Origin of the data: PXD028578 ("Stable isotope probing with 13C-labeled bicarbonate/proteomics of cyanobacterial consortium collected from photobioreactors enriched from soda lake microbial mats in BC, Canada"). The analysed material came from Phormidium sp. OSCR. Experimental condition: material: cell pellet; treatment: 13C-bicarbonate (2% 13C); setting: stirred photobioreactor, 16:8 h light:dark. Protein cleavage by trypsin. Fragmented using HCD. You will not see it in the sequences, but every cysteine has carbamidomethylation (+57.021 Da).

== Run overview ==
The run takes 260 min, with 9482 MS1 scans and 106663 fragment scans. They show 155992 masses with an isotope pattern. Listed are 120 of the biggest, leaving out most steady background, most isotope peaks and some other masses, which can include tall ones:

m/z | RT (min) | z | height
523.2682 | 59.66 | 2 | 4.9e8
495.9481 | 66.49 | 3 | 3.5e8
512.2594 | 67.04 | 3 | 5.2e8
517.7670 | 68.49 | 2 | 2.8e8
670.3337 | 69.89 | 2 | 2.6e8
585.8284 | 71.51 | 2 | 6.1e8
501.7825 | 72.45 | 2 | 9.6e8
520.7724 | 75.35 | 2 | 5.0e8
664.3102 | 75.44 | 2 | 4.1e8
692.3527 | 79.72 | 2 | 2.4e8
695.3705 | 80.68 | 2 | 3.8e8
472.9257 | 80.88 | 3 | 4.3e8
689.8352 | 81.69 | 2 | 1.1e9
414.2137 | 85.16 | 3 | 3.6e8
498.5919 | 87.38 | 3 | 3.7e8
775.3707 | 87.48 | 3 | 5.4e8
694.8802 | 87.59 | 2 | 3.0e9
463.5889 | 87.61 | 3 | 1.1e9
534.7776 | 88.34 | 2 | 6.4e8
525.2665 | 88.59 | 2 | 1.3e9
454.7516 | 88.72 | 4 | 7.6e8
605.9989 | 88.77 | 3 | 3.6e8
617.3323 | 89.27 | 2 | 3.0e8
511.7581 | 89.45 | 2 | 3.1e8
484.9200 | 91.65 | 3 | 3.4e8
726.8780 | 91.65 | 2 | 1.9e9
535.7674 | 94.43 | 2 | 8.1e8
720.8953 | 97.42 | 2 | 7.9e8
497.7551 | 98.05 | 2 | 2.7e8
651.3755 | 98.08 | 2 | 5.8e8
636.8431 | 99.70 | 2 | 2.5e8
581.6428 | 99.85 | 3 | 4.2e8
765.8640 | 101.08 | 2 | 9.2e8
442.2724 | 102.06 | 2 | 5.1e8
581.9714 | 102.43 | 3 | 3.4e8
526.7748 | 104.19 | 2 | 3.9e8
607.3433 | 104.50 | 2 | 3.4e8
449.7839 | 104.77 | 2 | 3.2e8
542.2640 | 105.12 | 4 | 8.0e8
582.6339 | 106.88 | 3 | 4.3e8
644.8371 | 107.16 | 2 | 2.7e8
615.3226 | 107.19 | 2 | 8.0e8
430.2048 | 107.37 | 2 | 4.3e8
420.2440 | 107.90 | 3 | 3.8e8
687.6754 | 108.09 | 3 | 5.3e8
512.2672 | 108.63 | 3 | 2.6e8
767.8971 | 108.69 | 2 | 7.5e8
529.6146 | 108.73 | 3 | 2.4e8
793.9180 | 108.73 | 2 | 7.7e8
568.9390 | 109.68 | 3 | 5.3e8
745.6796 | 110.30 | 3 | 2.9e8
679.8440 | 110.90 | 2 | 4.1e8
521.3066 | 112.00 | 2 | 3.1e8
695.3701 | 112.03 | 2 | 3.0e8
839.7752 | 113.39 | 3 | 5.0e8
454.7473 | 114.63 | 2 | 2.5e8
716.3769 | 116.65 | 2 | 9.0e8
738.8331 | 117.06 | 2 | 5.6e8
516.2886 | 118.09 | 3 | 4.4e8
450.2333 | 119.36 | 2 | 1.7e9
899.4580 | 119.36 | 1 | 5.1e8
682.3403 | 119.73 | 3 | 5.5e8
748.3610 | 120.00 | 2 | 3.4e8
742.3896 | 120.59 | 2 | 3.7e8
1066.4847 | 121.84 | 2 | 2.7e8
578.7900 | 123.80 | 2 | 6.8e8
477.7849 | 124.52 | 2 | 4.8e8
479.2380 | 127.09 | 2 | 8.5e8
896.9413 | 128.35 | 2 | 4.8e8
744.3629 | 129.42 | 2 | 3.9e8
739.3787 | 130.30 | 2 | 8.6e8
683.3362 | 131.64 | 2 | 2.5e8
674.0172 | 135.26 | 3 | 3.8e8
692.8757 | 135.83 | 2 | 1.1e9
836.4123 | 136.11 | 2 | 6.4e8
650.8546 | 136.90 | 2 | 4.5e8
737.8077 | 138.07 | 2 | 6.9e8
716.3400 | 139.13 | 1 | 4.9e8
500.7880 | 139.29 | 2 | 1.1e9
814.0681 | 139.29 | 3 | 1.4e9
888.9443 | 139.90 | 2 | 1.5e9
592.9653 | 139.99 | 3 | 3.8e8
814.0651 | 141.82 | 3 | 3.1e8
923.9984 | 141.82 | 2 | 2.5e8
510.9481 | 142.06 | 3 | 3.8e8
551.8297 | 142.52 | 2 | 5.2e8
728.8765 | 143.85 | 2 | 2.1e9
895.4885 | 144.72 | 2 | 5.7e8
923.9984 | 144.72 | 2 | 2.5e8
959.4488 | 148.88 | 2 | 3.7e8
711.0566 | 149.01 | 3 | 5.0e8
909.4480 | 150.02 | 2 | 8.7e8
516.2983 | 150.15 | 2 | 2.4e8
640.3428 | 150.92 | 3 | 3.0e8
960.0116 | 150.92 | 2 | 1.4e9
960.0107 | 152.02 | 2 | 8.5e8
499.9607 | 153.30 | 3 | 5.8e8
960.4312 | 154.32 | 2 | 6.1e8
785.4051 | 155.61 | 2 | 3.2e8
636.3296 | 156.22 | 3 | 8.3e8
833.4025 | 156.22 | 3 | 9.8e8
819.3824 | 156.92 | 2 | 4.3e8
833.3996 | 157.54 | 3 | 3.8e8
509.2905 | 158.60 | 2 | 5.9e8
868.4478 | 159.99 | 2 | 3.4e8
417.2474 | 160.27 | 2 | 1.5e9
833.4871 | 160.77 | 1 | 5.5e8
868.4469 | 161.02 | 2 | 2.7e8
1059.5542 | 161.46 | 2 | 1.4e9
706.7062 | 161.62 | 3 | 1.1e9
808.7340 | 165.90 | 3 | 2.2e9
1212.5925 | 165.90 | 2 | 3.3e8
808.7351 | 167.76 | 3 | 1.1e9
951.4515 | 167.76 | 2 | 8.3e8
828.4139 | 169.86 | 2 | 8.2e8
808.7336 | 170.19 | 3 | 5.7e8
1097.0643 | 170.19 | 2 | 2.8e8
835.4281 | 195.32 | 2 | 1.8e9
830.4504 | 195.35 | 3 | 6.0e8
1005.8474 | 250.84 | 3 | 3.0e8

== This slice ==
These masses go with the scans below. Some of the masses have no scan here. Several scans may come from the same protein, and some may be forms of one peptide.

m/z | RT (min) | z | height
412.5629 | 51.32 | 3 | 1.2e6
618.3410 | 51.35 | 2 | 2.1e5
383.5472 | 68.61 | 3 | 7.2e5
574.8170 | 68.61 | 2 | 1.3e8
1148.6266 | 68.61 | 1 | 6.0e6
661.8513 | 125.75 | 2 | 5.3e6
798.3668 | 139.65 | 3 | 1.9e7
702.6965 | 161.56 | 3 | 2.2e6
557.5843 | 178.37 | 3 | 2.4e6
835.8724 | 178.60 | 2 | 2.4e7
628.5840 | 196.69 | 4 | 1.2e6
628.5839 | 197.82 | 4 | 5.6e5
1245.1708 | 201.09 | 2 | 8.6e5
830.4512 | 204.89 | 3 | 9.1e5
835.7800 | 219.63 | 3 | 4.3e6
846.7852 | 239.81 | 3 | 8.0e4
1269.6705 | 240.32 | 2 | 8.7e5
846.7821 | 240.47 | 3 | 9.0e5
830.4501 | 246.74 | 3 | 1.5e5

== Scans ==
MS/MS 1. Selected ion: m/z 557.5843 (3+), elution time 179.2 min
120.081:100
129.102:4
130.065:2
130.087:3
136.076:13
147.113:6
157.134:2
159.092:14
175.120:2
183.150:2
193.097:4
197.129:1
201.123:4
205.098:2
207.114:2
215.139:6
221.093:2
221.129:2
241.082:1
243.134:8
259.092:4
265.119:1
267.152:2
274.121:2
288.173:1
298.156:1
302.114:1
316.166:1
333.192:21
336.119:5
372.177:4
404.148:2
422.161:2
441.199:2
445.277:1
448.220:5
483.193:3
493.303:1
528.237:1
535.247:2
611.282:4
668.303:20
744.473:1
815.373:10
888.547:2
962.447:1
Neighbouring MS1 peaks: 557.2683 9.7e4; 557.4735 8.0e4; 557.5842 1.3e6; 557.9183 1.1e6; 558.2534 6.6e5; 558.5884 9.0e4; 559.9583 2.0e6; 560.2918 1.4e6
Annotated peaks: 147.113 (y1), 333.192 (y2), 448.220 (y3), 611.282 (y4), 668.303 (y5), 815.373 (y6), 962.447 (y7), 243.134 (b2), 372.177 (b3), 129.102 (y1-H2O), 130.087 (y1-NH3), 316.166 (y2-NH3), 215.139 (a2), 193.097 (int(GY-CO)), 205.098 (int(FG)), 221.093 (int(GY)), 241.082 (int(EE-H2O)), 259.092 (int(EE)), 274.121 (int(DW-CO)), 302.114 (int(DW)), 336.119 (int(GYD)), 120.081 (imm. F), 136.076 (imm. Y), 159.092 (imm. W)
Peptide: LEEYSSFFGYDWK
Confidence in the match: 99%
Other contenders: none in contention

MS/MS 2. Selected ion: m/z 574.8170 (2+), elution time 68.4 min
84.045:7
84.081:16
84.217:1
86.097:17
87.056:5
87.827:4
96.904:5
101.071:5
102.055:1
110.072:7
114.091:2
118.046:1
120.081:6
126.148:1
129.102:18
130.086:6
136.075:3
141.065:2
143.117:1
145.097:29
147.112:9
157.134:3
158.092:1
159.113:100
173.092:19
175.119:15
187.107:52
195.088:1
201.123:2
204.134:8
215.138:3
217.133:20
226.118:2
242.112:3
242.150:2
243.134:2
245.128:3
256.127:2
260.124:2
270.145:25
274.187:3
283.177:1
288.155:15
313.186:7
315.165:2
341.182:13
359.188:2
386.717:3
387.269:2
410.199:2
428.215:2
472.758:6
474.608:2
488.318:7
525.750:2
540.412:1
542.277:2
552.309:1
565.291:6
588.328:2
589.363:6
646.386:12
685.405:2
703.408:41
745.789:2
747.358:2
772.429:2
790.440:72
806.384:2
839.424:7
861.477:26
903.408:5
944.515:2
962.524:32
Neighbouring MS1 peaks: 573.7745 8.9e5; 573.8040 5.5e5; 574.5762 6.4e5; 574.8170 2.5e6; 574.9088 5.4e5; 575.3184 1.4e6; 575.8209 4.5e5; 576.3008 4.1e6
Annotated peaks: 175.119 (y1), 274.187 (y2), 387.269 (y3), 488.318 (y4), 589.363 (y5), 646.386 (y6), 703.408 (y7), 790.440 (y8), 861.477 (y9), 962.524 (y10), 187.107 (b2), 288.155 (b3), 359.188 (b4), 158.092 (y1-NH3), 772.429 (y8-H2O), 386.717 (y8-H2O²⁺), 944.515 (y10-H2O), 472.758 (y10-H2O²⁺), 270.145 (b3-H2O), 341.182 (b4-H2O), 428.215 (b5-H2O), 159.113 (a2), 145.097 (int(TA-CO)), 173.092 (int(TA)), 201.123 (int(VT)), 215.138 (int(TL)), 242.112 (int(TAS-H2O)), 260.124 (int(TAS)), 86.097 (imm. L/I)
Peptide: SVTASGGTTLVR
Confidence in the match: 99%
Other contenders: none in contention

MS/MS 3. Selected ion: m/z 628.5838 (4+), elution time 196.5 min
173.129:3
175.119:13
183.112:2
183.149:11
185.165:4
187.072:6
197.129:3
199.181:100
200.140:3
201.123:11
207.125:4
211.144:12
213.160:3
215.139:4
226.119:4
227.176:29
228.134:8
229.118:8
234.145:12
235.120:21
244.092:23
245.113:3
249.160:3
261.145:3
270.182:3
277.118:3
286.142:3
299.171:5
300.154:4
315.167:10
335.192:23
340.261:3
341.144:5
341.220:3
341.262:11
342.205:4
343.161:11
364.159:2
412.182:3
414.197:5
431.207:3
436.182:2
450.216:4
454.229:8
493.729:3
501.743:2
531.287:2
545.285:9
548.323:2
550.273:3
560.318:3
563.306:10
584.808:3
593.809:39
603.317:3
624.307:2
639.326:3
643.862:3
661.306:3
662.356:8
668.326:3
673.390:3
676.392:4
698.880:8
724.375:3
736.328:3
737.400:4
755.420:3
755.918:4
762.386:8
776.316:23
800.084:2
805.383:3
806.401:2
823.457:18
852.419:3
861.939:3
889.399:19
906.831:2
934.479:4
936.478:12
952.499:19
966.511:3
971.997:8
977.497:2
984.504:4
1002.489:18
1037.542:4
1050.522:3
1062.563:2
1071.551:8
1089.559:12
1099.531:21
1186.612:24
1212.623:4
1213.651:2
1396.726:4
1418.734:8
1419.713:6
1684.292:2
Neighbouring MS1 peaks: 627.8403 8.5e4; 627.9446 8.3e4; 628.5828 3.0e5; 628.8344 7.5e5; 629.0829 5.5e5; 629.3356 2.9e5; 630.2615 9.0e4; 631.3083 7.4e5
Annotated peaks: 234.145 (y2), 335.192 (y3), 450.216 (y4), 563.306 (y5), 676.392 (y6), 823.457 (y7), 952.499 (y8), 1089.559 (y9), 545.285 (y9²⁺), 1186.612 (y10), 593.809 (y10²⁺), 698.880 (y12²⁺), 755.420 (y13²⁺), 936.478 (y16²⁺), 971.997 (y17²⁺), 762.386 (y21³⁺), 800.084 (y22³⁺), 227.176 (b2), 342.205 (b3), 1002.489 (b10), 1212.623 (b12), 934.479 (y8-H2O), 1071.551 (y9-H2O), 584.808 (y10-H2O²⁺), 966.511 (b18-NH3²⁺), 199.181 (a2), 183.149 (int(IP-CO)), 187.072 (int(DA)), 201.123 (int(LD-CO)), 207.125 (int(PH-CO)), 211.144 (int(IP)), 226.119 (int(PQ)), 228.134 (int(AGV)), 229.118 (int(LD)), 235.120 (int(PH)), 244.092 (int(DAG)), 277.118 (int(EF)), 299.171 (int(AGVA)), 300.154 (int(LDA)), 343.161 (int(DAGV)), 364.159 (int(PHE)), 737.400 (int(PHEFIL)), 755.918 (y13²⁺+i)
Peptide: LLDAGVAPQDIPLPHEFILDTSK + a sodium ion in place of a proton (+21.982 Da) (site open)
Confidence in the match: 90%
Other contenders: none in contention

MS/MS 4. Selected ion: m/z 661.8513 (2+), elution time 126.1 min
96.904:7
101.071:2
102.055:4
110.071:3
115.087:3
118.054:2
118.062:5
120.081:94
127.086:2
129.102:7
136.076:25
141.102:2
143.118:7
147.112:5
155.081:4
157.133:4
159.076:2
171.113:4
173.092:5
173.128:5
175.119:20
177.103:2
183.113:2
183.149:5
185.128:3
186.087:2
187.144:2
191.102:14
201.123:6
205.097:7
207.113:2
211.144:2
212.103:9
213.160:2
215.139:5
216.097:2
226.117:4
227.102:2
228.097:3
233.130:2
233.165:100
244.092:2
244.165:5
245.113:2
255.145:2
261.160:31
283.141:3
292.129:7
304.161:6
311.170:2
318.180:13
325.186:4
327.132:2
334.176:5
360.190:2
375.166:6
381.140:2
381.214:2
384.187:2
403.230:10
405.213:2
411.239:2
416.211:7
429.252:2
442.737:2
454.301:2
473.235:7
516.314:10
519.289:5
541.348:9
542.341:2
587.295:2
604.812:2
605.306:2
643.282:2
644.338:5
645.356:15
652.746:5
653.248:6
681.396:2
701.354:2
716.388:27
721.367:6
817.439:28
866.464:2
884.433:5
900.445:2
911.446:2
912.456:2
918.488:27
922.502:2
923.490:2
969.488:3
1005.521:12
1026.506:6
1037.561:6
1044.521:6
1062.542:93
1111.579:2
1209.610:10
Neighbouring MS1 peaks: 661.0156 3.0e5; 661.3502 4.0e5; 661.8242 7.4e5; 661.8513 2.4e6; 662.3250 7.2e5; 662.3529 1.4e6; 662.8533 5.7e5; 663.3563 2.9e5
Annotated peaks: 175.119 (y1), 304.161 (y2), 403.230 (y3), 516.314 (y4), 645.356 (y5), 716.388 (y6), 817.439 (y7), 918.488 (y8), 1005.521 (y9), 1062.542 (y10), 1209.610 (y11), 605.306 (y11²⁺), 261.160 (b2), 318.180 (b3), 405.213 (b4), 233.165 (a2), 155.081 (int(TA-H2O)), 173.092 (int(TA)), 177.103 (int(FG-CO)), 205.097 (int(FG)), 213.160 (int(LV)), 292.129 (int(FGS)), 102.055 (imm. E), 120.081 (imm. F)
Peptide: LFGSTTAELVER
Confidence in the match: 99%
Other contenders: none in contention

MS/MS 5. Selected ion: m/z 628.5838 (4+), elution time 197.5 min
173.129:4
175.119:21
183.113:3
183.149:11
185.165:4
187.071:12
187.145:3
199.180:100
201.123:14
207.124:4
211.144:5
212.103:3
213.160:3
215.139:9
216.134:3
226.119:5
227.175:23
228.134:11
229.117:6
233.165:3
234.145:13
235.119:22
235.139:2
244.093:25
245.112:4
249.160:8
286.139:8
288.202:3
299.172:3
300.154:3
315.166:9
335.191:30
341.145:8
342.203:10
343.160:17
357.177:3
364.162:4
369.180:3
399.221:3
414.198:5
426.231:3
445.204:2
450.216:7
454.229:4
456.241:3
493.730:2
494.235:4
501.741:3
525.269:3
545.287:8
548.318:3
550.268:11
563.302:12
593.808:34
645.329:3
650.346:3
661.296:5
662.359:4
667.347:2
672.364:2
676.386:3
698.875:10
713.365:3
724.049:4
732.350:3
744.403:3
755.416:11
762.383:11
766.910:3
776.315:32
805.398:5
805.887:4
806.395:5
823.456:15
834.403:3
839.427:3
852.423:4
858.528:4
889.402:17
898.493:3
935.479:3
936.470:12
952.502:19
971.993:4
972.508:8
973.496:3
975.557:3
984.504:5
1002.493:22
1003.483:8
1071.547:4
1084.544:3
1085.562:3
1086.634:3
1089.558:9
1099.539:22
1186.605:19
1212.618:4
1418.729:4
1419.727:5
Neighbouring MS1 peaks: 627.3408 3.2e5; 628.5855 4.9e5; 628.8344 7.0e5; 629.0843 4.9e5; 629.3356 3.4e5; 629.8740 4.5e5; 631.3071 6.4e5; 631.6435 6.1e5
The same precursor as scan 3. Recurring here: that scan's y9²⁺, y10, y10²⁺, y12²⁺, y13²⁺, y16²⁺, y17²⁺ and y21³⁺.
Annotated peaks: 234.145 (y2), 335.191 (y3), 450.216 (y4), 563.302 (y5), 676.386 (y6), 823.456 (y7), 952.502 (y8), 1089.558 (y9), 545.287 (y9²⁺), 1186.605 (y10), 593.808 (y10²⁺), 650.346 (y11²⁺), 698.875 (y12²⁺), 755.416 (y13²⁺), 936.470 (y16²⁺), 971.993 (y17²⁺), 1085.562 (y20²⁺), 724.049 (y20³⁺), 762.383 (y21³⁺), 227.175 (b2), 342.203 (b3), 1002.493 (b10), 1212.618 (b12), 216.134 (y2-H2O), 935.479 (y8-NH3), 1071.547 (y9-H2O), 199.180 (a2), 183.149 (int(IP-CO)), 187.071 (int(DA)), 201.123 (int(LD-CO)), 207.124 (int(PH-CO)), 211.144 (int(IP)), 226.119 (int(PQ)), 228.134 (int(AGV)), 229.117 (int(LD)), 235.119 (int(PH)), 244.093 (int(DAG)), 299.172 (int(AGVA)), 300.154 (int(LDA)), 343.160 (int(DAGV)), 357.177 (int(LDAG)), 364.162 (int(PHE))
Peptide: LLDAGVAPQDIPLPHEFILDTSK and a sodium ion in place of a proton (+21.982 Da), position not fixed by the fragments
Confidence in the match: 90%
Other contenders: none in contention

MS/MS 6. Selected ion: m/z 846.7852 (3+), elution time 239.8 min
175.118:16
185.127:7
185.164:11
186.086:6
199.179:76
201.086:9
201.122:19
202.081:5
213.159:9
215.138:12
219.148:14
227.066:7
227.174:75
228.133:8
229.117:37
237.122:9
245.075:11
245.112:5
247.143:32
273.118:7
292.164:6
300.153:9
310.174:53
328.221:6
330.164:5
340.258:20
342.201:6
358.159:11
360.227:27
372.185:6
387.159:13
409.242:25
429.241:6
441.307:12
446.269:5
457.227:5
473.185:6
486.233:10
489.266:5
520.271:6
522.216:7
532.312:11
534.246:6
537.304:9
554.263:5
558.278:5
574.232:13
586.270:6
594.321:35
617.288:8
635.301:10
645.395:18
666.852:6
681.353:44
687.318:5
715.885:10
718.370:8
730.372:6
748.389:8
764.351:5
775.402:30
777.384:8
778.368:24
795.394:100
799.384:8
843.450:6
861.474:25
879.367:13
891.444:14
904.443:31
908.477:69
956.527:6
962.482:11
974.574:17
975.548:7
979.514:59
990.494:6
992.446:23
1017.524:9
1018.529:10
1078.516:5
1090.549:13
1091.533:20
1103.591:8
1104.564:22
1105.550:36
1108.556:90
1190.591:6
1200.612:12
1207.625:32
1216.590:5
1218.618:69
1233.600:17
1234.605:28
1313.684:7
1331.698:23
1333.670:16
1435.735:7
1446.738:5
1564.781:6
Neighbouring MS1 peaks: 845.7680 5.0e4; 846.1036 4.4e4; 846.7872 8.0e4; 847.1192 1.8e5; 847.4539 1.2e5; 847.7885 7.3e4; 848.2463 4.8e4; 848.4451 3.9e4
Annotated peaks: 310.174 (y2), 409.242 (y3), 537.304 (y4), 594.321 (y5), 681.353 (y6), 795.394 (y7), 908.477 (y8), 979.514 (y9), 1108.556 (y10), 1207.625 (y11), 1435.735 (y13), 718.370 (y13²⁺), 1564.781 (y14), 227.174 (b2), 340.258 (b3), 441.307 (b4), 645.395 (b6), 861.474 (b8), 1103.591 (b10), 1218.618 (b11), 1331.698 (b12), 292.164 (y2-H2O), 520.271 (y4-NH3), 777.384 (y7-H2O), 778.368 (y7-NH3), 891.444 (y8-NH3), 962.482 (y9-NH3), 1090.549 (y10-H2O), 1091.533 (y10-NH3), 1190.591 (y11-NH3), 843.450 (b8-H2O), 1200.612 (b11-H2O), 1313.684 (b12-H2O), 199.179 (a2), 185.127 (int(AI)), 185.164 (int(LV-CO)), 186.086 (int(GQ)), 201.086 (int(EA)), 201.122 (int(DI-CO)), 202.081 (int(NS)), 213.159 (int(LV)), 215.138 (int(LT)), 227.066 (int(ED-H2O)), 228.133 (int(IN)), 229.117 (int(DI)), 245.075 (int(ED)), 273.118 (int(SGQ)), 300.153 (int(VEA)), 328.221 (int(ILT)), 330.164 (int(TDI)), 342.201 (int(LVE)), 358.159 (int(DIE)), 372.185 (int(INSG)), 387.159 (int(NSGQ)), 457.227 (int(EDLV)), 473.185 (int(DIED))
Peptide: IILTGFTDIEDLVEAINSGQVYK
Confidence in the match: 99%
Other contenders: none in contention

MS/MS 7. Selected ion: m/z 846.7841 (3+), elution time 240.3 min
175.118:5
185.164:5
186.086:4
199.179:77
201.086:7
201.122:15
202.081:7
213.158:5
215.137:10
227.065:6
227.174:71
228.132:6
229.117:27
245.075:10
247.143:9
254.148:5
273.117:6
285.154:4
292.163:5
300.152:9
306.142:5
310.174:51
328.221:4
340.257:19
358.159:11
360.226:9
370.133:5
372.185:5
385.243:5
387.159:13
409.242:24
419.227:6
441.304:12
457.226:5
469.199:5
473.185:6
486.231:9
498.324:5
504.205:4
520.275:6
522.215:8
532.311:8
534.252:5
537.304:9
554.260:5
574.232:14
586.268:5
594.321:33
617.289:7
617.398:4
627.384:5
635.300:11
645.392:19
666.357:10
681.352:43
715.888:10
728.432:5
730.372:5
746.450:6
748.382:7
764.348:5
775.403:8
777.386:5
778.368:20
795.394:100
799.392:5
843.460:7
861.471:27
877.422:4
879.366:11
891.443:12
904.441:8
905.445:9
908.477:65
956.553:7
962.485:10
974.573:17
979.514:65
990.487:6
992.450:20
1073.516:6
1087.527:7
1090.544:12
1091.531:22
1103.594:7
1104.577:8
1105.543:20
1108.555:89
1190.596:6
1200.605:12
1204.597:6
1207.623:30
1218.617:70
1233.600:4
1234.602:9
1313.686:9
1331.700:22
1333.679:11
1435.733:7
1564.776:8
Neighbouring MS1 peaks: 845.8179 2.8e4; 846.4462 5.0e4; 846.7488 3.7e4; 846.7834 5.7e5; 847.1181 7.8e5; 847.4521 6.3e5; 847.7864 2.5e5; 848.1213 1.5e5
The same precursor as scan 6. The peaks in common include scan 6's y6, y7, y8, y9, y10, y11, y13 and y14.
Annotated peaks: 310.174 (y2), 409.242 (y3), 537.304 (y4), 594.321 (y5), 681.352 (y6), 795.394 (y7), 908.477 (y8), 979.514 (y9), 1108.555 (y10), 1207.623 (y11), 1435.733 (y13), 1564.776 (y14), 227.174 (b2), 340.257 (b3), 441.304 (b4), 498.324 (b5), 645.392 (b6), 861.471 (b8), 1103.594 (b10), 1218.617 (b11), 1331.700 (b12), 292.163 (y2-H2O), 520.275 (y4-NH3), 777.386 (y7-H2O), 778.368 (y7-NH3), 891.443 (y8-NH3), 962.485 (y9-NH3), 1090.544 (y10-H2O), 1091.531 (y10-NH3), 1190.596 (y11-NH3), 1204.597 (y22-NH3²⁺), 627.384 (b6-H2O), 728.432 (b7-H2O), 843.460 (b8-H2O), 1200.605 (b11-H2O), 1313.686 (b12-H2O), 199.179 (a2), 617.398 (a6), 185.164 (int(LV-CO)), 186.086 (int(GQ)), 201.086 (int(EA)), 201.122 (int(DI-CO)), 202.081 (int(NS)), 213.158 (int(LV)), 215.137 (int(LT)), 227.065 (int(ED-H2O)), 228.132 (int(IN)), 229.117 (int(DI)), 245.075 (int(ED)), 273.117 (int(SGQ)), 285.154 (int(GQV)), 300.152 (int(VEA)), 306.142 (int(TGF)), 328.221 (int(ILT)), 358.159 (int(DIE)), 372.185 (int(INSG)), 385.243 (int(ILTG)), 387.159 (int(NSGQ)), 419.227 (int(LTGF)), 457.226 (int(EDLV)), 473.185 (int(DIED))
Peptide: IILTGFTDIEDLVEAINSGQVYK
Confidence in the match: 99%
Other contenders: none in contention

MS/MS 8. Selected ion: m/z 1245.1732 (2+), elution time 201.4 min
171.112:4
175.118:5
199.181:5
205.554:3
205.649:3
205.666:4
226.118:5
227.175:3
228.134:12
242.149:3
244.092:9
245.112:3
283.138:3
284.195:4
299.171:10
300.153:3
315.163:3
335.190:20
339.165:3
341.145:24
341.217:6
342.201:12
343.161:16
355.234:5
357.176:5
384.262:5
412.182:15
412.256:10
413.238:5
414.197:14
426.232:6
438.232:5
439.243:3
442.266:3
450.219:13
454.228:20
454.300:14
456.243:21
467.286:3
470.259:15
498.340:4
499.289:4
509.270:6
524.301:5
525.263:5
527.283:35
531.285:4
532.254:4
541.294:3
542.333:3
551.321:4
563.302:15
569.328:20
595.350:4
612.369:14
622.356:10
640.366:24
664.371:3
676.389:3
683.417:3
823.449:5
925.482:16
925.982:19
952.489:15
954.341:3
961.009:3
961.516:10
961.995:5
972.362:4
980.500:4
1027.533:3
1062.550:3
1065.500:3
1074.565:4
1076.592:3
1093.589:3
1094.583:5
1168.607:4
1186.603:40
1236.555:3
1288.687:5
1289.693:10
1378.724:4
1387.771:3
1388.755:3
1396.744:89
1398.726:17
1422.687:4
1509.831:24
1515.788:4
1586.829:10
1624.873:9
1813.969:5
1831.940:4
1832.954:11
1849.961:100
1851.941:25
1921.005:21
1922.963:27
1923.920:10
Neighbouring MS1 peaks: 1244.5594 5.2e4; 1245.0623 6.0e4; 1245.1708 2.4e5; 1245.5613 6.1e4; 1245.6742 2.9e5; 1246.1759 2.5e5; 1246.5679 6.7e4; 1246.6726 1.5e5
Against scan 3, the neutral mass is about 21.97 Da lighter. Recurring here: that scan's b3, y3, y4, y5, y6, y7, y8 and y10. Shifted by that mass, divided by the ion's charge: scan 3's b10 to 980.500, y16²⁺ to 925.482, y17²⁺ to 961.009.
Annotated peaks: 335.190 (y3), 450.219 (y4), 563.302 (y5), 676.389 (y6), 823.449 (y7), 952.489 (y8), 1186.603 (y10), 1396.744 (y12), 1509.831 (y13), 1624.873 (y14), 1849.961 (y16), 925.482 (y16²⁺), 1921.005 (y17), 961.009 (y17²⁺), 1074.565 (y20²⁺), 227.175 (b2), 342.201 (b3), 413.238 (b4), 470.259 (b5), 569.328 (b6), 640.366 (b7), 980.500 (b10), 1093.589 (b11), 1813.969 (b17), 1168.607 (y10-H2O), 1378.724 (y12-H2O), 1831.940 (y16-H2O), 1832.954 (y16-NH3), 551.321 (b6-H2O), 622.356 (b7-H2O), 199.181 (a2), 442.266 (a5), 612.369 (a7), 171.112 (int(VA)), 226.118 (int(PQ)), 228.134 (int(AGV)), 244.092 (int(QD)), 299.171 (int(AGVA)), 300.153 (int(LDA)), 341.145 (int(PQD)), 343.161 (int(DAGV)), 357.176 (int(QDI)), 412.182 (int(APQD)), 454.228 (int(PQDI)), 925.982 (y16²⁺+i)
Peptide: LLDAGVAPQDIPLPHEFILDTSK
Confidence in the match: 99%
Other contenders: none in contention

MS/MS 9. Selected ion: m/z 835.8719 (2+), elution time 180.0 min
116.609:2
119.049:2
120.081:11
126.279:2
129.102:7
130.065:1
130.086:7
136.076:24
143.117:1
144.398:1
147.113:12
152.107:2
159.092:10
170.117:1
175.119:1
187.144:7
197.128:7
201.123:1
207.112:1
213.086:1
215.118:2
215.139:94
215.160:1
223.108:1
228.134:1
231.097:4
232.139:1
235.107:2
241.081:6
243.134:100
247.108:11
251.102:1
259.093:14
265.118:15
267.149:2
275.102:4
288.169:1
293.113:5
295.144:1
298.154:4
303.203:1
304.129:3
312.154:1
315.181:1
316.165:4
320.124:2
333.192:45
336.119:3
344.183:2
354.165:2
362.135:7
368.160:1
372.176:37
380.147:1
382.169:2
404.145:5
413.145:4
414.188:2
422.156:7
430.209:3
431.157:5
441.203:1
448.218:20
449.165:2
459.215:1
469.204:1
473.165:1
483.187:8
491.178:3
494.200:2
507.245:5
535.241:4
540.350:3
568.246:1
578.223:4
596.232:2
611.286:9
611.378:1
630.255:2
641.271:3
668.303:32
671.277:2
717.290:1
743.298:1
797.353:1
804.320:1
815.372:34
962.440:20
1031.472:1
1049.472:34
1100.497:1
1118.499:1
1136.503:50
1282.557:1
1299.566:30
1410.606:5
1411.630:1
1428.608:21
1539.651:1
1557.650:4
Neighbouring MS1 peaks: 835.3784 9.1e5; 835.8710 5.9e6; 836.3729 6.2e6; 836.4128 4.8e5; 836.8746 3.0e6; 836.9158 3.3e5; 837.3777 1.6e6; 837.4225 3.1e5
The same neutral mass as scan 1, at another charge. Recurring here: scan 1's b3, y1, y2, y3, y4, y5, y6 and y7.
Annotated peaks: 147.113 (y1), 333.192 (y2), 448.218 (y3), 611.286 (y4), 668.303 (y5), 815.372 (y6), 962.440 (y7), 1049.472 (y8), 1136.503 (y9), 1299.566 (y10), 1428.608 (y11), 1557.650 (y12), 243.134 (b2), 372.176 (b3), 535.241 (b4), 129.102 (y1-H2O), 130.086 (y1-NH3), 315.181 (y2-H2O), 316.165 (y2-NH3), 430.209 (y3-H2O), 797.353 (y6-H2O), 1118.499 (y9-H2O), 1410.606 (y11-H2O), 1539.651 (y12-H2O), 354.165 (b3-H2O), 215.139 (a2), 344.183 (a3), 507.245 (a4), 207.112 (int(SF-CO)), 223.108 (int(YS-CO)), 231.097 (int(EE-CO)), 235.107 (int(SF)), 241.081 (int(EE-H2O)), 251.102 (int(YS)), 259.093 (int(EE)), 265.118 (int(EY-CO)), 267.149 (int(FF-CO)), 275.102 (int(EY-H2O)), 293.113 (int(EY)), 295.144 (int(FF)), 336.119 (int(GYD)), 362.135 (int(EYS-H2O)), 368.160 (int(FGY)), 380.147 (int(EYS)), 404.145 (int(EEY-H2O)), 422.156 (int(EEY)), 469.204 (int(SSFF)), 483.187 (int(FGYD)), 120.081 (imm. F), 136.076 (imm. Y), 159.092 (imm. W)
Peptide: LEEYSSFFGYDWK
Confidence in the match: 99%
Other contenders: none in contention

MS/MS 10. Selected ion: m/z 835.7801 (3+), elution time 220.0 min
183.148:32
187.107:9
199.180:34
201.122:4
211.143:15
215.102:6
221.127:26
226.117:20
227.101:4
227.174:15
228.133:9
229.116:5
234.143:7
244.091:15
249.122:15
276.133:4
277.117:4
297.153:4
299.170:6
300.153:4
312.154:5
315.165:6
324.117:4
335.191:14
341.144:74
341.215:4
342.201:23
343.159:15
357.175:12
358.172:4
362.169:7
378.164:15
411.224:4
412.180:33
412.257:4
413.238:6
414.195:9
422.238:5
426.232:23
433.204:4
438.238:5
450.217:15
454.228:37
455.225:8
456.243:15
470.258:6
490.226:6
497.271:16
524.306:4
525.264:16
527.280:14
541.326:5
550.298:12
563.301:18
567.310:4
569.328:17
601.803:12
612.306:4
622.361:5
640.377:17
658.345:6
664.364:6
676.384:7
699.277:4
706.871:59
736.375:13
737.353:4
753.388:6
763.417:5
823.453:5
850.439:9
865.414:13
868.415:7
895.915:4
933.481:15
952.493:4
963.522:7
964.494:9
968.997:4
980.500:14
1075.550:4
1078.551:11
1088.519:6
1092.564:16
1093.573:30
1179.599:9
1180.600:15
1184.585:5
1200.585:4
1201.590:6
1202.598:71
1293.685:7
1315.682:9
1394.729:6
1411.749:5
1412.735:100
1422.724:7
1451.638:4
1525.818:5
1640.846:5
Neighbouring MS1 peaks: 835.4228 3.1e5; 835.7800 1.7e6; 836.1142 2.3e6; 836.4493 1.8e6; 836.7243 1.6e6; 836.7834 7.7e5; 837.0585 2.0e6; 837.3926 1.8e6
Against scan 8, the neutral mass is about 15.99 Da heavier. The peaks in common include that scan's b6, b10, y3, y4, y5, y6, y7 and y8. Moved by the same mass, divided by the ion's charge: that scan's y10 to 1202.598, y12 to 1412.735, y13 to 1525.818, y14 to 1640.846, y16²⁺ to 933.481.
Annotated peaks: 234.143 (y2), 335.191 (y3), 450.217 (y4), 563.301 (y5), 676.384 (y6), 823.453 (y7), 952.493 (y8), 1202.598 (y10), 601.803 (y10²⁺), 1315.682 (y11), 658.345 (y11²⁺), 1412.735 (y12), 706.871 (y12²⁺), 1525.818 (y13), 763.417 (y13²⁺), 1640.846 (y14), 933.481 (y16²⁺), 968.997 (y17²⁺), 227.174 (b2), 342.201 (b3), 413.238 (b4), 470.258 (b5), 569.328 (b6), 980.500 (b10), 1088.519 (y9-NH3), 1184.585 (y10-H2O), 1394.729 (y12-H2O), 199.180 (a2), 183.148 (int(IP-CO)), 201.122 (int(LD-CO)), 211.143 (int(IP)), 226.117 (int(PQ)), 228.133 (int(AGV)), 229.116 (int(LD)), 244.091 (int(QD)), 249.122 (int(EF-CO)), 277.117 (int(EF)), 297.153 (int(APQ)), 299.170 (int(AGVA)), 300.153 (int(LDA)), 341.144 (int(PQD)), 343.159 (int(DAGV)), 357.175 (int(QDI)), 412.180 (int(APQD)), 454.228 (int(PQDI)), 664.364 (int(PQDIPL)), 737.353 (int(PLPH(+15.99)EF)), 753.388 (int(PH(+15.99)EFIL))
Peptide: LLDAGVAPQDIPLPH(+15.99)EFILDTSK
Confidence in the match: 75%
Other contenders: none in contention

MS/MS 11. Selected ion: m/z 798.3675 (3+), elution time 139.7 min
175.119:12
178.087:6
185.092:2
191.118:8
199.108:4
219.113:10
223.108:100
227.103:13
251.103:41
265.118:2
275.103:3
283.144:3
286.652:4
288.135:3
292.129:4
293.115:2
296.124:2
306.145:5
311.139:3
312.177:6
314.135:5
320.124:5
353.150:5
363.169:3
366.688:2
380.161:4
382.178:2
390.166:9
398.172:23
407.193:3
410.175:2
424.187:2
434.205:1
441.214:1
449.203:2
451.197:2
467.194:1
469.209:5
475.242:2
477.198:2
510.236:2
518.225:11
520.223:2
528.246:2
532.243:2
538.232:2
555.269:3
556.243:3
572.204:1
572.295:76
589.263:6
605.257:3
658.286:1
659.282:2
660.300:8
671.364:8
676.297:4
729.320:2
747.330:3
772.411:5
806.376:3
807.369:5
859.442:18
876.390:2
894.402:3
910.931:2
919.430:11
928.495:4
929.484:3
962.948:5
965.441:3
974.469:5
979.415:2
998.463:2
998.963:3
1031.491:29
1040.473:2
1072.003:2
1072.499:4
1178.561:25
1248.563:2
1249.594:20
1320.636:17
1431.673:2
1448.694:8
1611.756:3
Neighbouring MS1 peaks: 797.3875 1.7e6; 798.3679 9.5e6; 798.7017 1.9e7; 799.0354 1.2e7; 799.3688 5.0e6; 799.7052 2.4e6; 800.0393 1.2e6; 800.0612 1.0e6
Annotated peaks: 175.119 (y1), 538.232 (y4), 876.390 (y8), 219.113 (b2), 520.223 (y4-H2O), 353.150 (y6-NH3²⁺), 919.430 (b17-H2O²⁺), 191.118 (a2)
Peptide: FAEICADHQ(+0.98)IAFIGPSPESM(+15.99)R
Confidence in the match: 25%
Other contenders: none in contention

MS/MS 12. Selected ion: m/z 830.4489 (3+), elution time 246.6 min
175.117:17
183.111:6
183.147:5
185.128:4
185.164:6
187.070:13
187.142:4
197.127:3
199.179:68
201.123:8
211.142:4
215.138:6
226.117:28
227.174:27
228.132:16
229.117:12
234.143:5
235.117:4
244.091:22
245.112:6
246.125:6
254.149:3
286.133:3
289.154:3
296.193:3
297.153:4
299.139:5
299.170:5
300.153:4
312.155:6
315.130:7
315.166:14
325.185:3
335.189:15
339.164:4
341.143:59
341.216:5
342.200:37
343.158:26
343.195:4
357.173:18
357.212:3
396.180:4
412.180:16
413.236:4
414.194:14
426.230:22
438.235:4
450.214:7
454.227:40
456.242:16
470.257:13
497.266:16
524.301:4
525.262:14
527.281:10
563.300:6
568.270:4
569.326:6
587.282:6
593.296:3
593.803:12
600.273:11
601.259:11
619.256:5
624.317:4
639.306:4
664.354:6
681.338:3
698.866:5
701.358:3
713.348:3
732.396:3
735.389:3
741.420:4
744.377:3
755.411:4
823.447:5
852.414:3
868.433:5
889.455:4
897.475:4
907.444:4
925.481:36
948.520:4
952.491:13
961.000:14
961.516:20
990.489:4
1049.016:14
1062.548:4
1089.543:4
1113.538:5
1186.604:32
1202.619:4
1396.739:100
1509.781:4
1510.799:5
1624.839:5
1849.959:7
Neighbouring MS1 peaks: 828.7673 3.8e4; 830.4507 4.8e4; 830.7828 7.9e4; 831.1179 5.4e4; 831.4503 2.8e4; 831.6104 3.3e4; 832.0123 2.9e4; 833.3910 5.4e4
Same neutral mass as scan 8, in a different charge state, but 45 min later. Recurring here: that scan's y7, y8, y10, y12, y14, y16, y16²⁺ and y17²⁺.
Annotated peaks: 234.143 (y2), 335.189 (y3), 450.214 (y4), 563.300 (y5), 823.447 (y7), 952.491 (y8), 1089.543 (y9), 1186.604 (y10), 593.803 (y10²⁺), 1396.739 (y12), 698.866 (y12²⁺), 755.411 (y13²⁺), 1624.839 (y14), 1849.959 (y16), 925.481 (y16²⁺), 961.000 (y17²⁺), 227.174 (b2), 342.200 (b3), 413.236 (b4), 470.257 (b5), 569.326 (b6), 868.433 (y15-NH3²⁺), 199.179 (a2), 228.132 (int(AGV)), 244.091 (int(DAG)), 297.153 (int(APQ)), 299.170 (int(AGVA)), 300.153 (int(LDA)), 325.185 (int(GVAP)), 341.143 (int(PQD)), 343.158 (int(DAGV)), 357.173 (int(QDI)), 412.180 (int(APQD)), 454.227 (int(PQDI))
Peptide: LLDAGVAPQDIPLPHEFILDTSK
Confidence in the match: 99%
Other contenders: none in contention

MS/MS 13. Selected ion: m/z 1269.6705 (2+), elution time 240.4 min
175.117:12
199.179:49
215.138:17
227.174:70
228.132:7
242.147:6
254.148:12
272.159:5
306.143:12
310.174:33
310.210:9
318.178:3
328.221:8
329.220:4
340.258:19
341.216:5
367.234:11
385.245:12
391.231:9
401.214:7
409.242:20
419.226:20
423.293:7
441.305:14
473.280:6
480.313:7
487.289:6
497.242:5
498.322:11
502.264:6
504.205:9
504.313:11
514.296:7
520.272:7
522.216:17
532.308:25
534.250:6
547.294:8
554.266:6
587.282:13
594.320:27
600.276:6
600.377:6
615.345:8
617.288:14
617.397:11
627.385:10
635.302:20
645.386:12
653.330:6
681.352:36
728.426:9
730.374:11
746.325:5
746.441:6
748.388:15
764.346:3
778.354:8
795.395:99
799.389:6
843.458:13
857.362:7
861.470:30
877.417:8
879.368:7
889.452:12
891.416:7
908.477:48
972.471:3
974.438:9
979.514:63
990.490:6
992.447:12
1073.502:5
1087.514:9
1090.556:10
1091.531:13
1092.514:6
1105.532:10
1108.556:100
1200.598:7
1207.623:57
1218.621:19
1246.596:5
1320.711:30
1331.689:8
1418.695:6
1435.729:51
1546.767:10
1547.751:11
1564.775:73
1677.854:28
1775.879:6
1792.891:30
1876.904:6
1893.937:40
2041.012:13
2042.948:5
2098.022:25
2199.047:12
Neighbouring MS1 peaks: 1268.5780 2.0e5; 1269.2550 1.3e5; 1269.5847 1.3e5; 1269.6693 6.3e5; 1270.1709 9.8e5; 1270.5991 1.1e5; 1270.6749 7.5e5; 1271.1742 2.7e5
The same neutral mass as scan 7, at another charge and at about the same time. Shared peaks include that scan's y6, y7, y8, y9, y10, y11, y13 and y14.
Annotated peaks: 310.174 (y2), 409.242 (y3), 594.320 (y5), 681.352 (y6), 795.395 (y7), 908.477 (y8), 979.514 (y9), 1108.556 (y10), 1207.623 (y11), 1320.711 (y12), 1435.729 (y13), 1564.775 (y14), 1677.854 (y15), 1792.891 (y16), 1893.937 (y17), 2041.012 (y18), 2098.022 (y19), 2199.047 (y20), 227.174 (b2), 340.258 (b3), 441.305 (b4), 498.322 (b5), 645.386 (b6), 746.441 (b7), 861.470 (b8), 1218.621 (b11), 1331.689 (b12), 391.231 (y3-H2O), 520.272 (y4-NH3), 1090.556 (y10-H2O), 1091.531 (y10-NH3), 1418.695 (y13-NH3), 1546.767 (y14-H2O), 1547.751 (y14-NH3), 1775.879 (y16-NH3), 1876.904 (y17-NH3), 423.293 (b4-H2O), 480.313 (b5-H2O), 627.385 (b6-H2O), 728.426 (b7-H2O), 843.458 (b8-H2O), 1200.598 (b11-H2O), 199.179 (a2), 617.397 (a6), 215.138 (int(LT)), 228.132 (int(IN)), 254.148 (int(LTG-H2O)), 272.159 (int(LTG)), 306.143 (int(TGF)), 310.210 (int(ILT-H2O)), 328.221 (int(ILT)), 385.245 (int(ILTG)), 419.226 (int(LTGF))
Peptide: IILTGFTDIEDLVEAINSGQVYK
Confidence in the match: 99%
Other contenders: none in contention

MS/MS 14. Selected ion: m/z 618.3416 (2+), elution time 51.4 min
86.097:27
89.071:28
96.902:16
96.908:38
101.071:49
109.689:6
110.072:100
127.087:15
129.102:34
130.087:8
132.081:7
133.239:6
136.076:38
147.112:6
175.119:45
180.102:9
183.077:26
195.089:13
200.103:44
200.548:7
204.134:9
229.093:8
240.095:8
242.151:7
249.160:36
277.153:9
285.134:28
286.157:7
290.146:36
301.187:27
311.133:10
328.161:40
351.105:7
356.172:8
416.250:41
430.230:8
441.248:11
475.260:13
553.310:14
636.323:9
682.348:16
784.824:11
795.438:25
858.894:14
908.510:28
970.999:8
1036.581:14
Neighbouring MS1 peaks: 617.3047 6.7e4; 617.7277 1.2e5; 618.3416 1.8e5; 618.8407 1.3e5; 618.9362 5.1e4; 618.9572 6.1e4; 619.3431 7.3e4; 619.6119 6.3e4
Annotated peaks: 147.112 (y1), 416.250 (y4), 553.310 (y5), 277.153 (y5²⁺), 682.348 (y6), 795.438 (y7), 908.510 (y8), 1036.581 (y9), 200.103 (b2), 328.161 (b3), 441.248 (b4), 129.102 (y1-H2O), 130.087 (y1-NH3), 301.187 (y3-H2O), 183.077 (b2-NH3), 311.133 (b3-NH3), 242.151 (int(QL)), 86.097 (imm. L/I), 101.071 (imm. Q), 110.072 (imm. H)
Peptide: AQQLLEHPTAK
Confidence in the match: 99%
Other contenders: none in contention

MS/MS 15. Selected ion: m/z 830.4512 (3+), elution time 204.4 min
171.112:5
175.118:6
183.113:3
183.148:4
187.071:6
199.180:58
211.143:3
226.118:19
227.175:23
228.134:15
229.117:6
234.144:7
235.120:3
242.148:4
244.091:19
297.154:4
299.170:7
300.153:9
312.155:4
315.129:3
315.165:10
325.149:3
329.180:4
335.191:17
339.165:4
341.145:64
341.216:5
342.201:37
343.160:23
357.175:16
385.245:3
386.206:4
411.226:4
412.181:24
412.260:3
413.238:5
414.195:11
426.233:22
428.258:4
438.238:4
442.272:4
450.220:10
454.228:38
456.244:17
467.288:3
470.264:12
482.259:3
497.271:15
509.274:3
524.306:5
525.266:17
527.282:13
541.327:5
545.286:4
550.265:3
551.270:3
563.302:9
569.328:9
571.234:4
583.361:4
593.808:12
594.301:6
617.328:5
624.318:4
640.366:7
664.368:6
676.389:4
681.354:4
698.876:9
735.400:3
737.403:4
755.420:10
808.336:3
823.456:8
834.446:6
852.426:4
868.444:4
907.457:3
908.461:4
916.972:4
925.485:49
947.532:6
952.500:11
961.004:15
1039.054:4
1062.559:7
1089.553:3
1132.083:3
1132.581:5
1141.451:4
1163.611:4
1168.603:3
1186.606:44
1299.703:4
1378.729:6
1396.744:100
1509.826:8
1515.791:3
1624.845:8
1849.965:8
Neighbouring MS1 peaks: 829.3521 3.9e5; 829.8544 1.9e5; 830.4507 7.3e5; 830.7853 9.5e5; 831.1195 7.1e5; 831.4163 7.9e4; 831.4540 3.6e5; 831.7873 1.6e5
Same neutral mass as scan 8, at another charge, but 3 min later. Shared peaks include that scan's y8, y10, y12, y13, y14, y16, y16²⁺ and y17²⁺.
Annotated peaks: 234.144 (y2), 335.191 (y3), 450.220 (y4), 563.302 (y5), 676.389 (y6), 823.456 (y7), 952.500 (y8), 1089.553 (y9), 545.286 (y9²⁺), 1186.606 (y10), 593.808 (y10²⁺), 1299.703 (y11), 1396.744 (y12), 698.876 (y12²⁺), 1509.826 (y13), 755.420 (y13²⁺), 1624.845 (y14), 1849.965 (y16), 925.485 (y16²⁺), 961.004 (y17²⁺), 1039.054 (y19²⁺), 1132.083 (y21²⁺), 227.175 (b2), 342.201 (b3), 413.238 (b4), 470.264 (b5), 569.328 (b6), 640.366 (b7), 1168.603 (y10-H2O), 1378.729 (y12-H2O), 868.444 (y15-NH3²⁺), 916.972 (y16-NH3²⁺), 199.180 (a2), 385.245 (a4), 171.112 (int(VA)), 183.148 (int(IP-CO)), 187.071 (int(DA)), 211.143 (int(IP)), 226.118 (int(PQ)), 228.134 (int(AGV)), 229.117 (int(LD)), 235.120 (int(PH)), 244.091 (int(QD)), 297.154 (int(APQ)), 299.170 (int(AGVA)), 300.153 (int(LDA)), 341.145 (int(PQD)), 343.160 (int(DAGV)), 357.175 (int(QDI)), 412.181 (int(APQD)), 454.228 (int(PQDI)), 664.368 (int(PQDIPL)), 1132.581 (y21²⁺+i)
Peptide: LLDAGVAPQDIPLPHEFILDTSK
Confidence in the match: 99%
Other contenders: none in contention

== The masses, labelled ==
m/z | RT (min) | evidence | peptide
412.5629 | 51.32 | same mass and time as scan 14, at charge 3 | AQQLLEHPTAK
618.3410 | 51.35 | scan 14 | AQQLLEHPTAK
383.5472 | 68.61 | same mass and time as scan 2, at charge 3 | SVTASGGTTLVR
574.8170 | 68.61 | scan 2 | SVTASGGTTLVR
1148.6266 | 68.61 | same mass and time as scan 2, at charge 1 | SVTASGGTTLVR
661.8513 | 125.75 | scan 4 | LFGSTTAELVER
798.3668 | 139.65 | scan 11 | FAEICADHQ(+0.98)IAFIGPSPESM(+15.99)R (only a guess)
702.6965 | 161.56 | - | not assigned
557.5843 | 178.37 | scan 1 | LEEYSSFFGYDWK
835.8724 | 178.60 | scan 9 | LEEYSSFFGYDWK
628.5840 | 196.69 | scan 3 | LLDAGVAPQDIPLPHEFILDTSK with a sodium ion in place of a proton (+21.982 Da) (unlocalised)
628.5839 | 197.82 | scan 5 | LLDAGVAPQDIPLPHEFILDTSK, carrying a sodium ion in place of a proton (+21.982 Da) at an undetermined site
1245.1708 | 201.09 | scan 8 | LLDAGVAPQDIPLPHEFILDTSK
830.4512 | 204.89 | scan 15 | LLDAGVAPQDIPLPHEFILDTSK
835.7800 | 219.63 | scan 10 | LLDAGVAPQDIPLPH(+15.99)EFILDTSK (uncertain)
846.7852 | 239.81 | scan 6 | IILTGFTDIEDLVEAINSGQVYK
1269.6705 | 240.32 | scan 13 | IILTGFTDIEDLVEAINSGQVYK
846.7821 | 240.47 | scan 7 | IILTGFTDIEDLVEAINSGQVYK
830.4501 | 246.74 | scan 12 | LLDAGVAPQDIPLPHEFILDTSK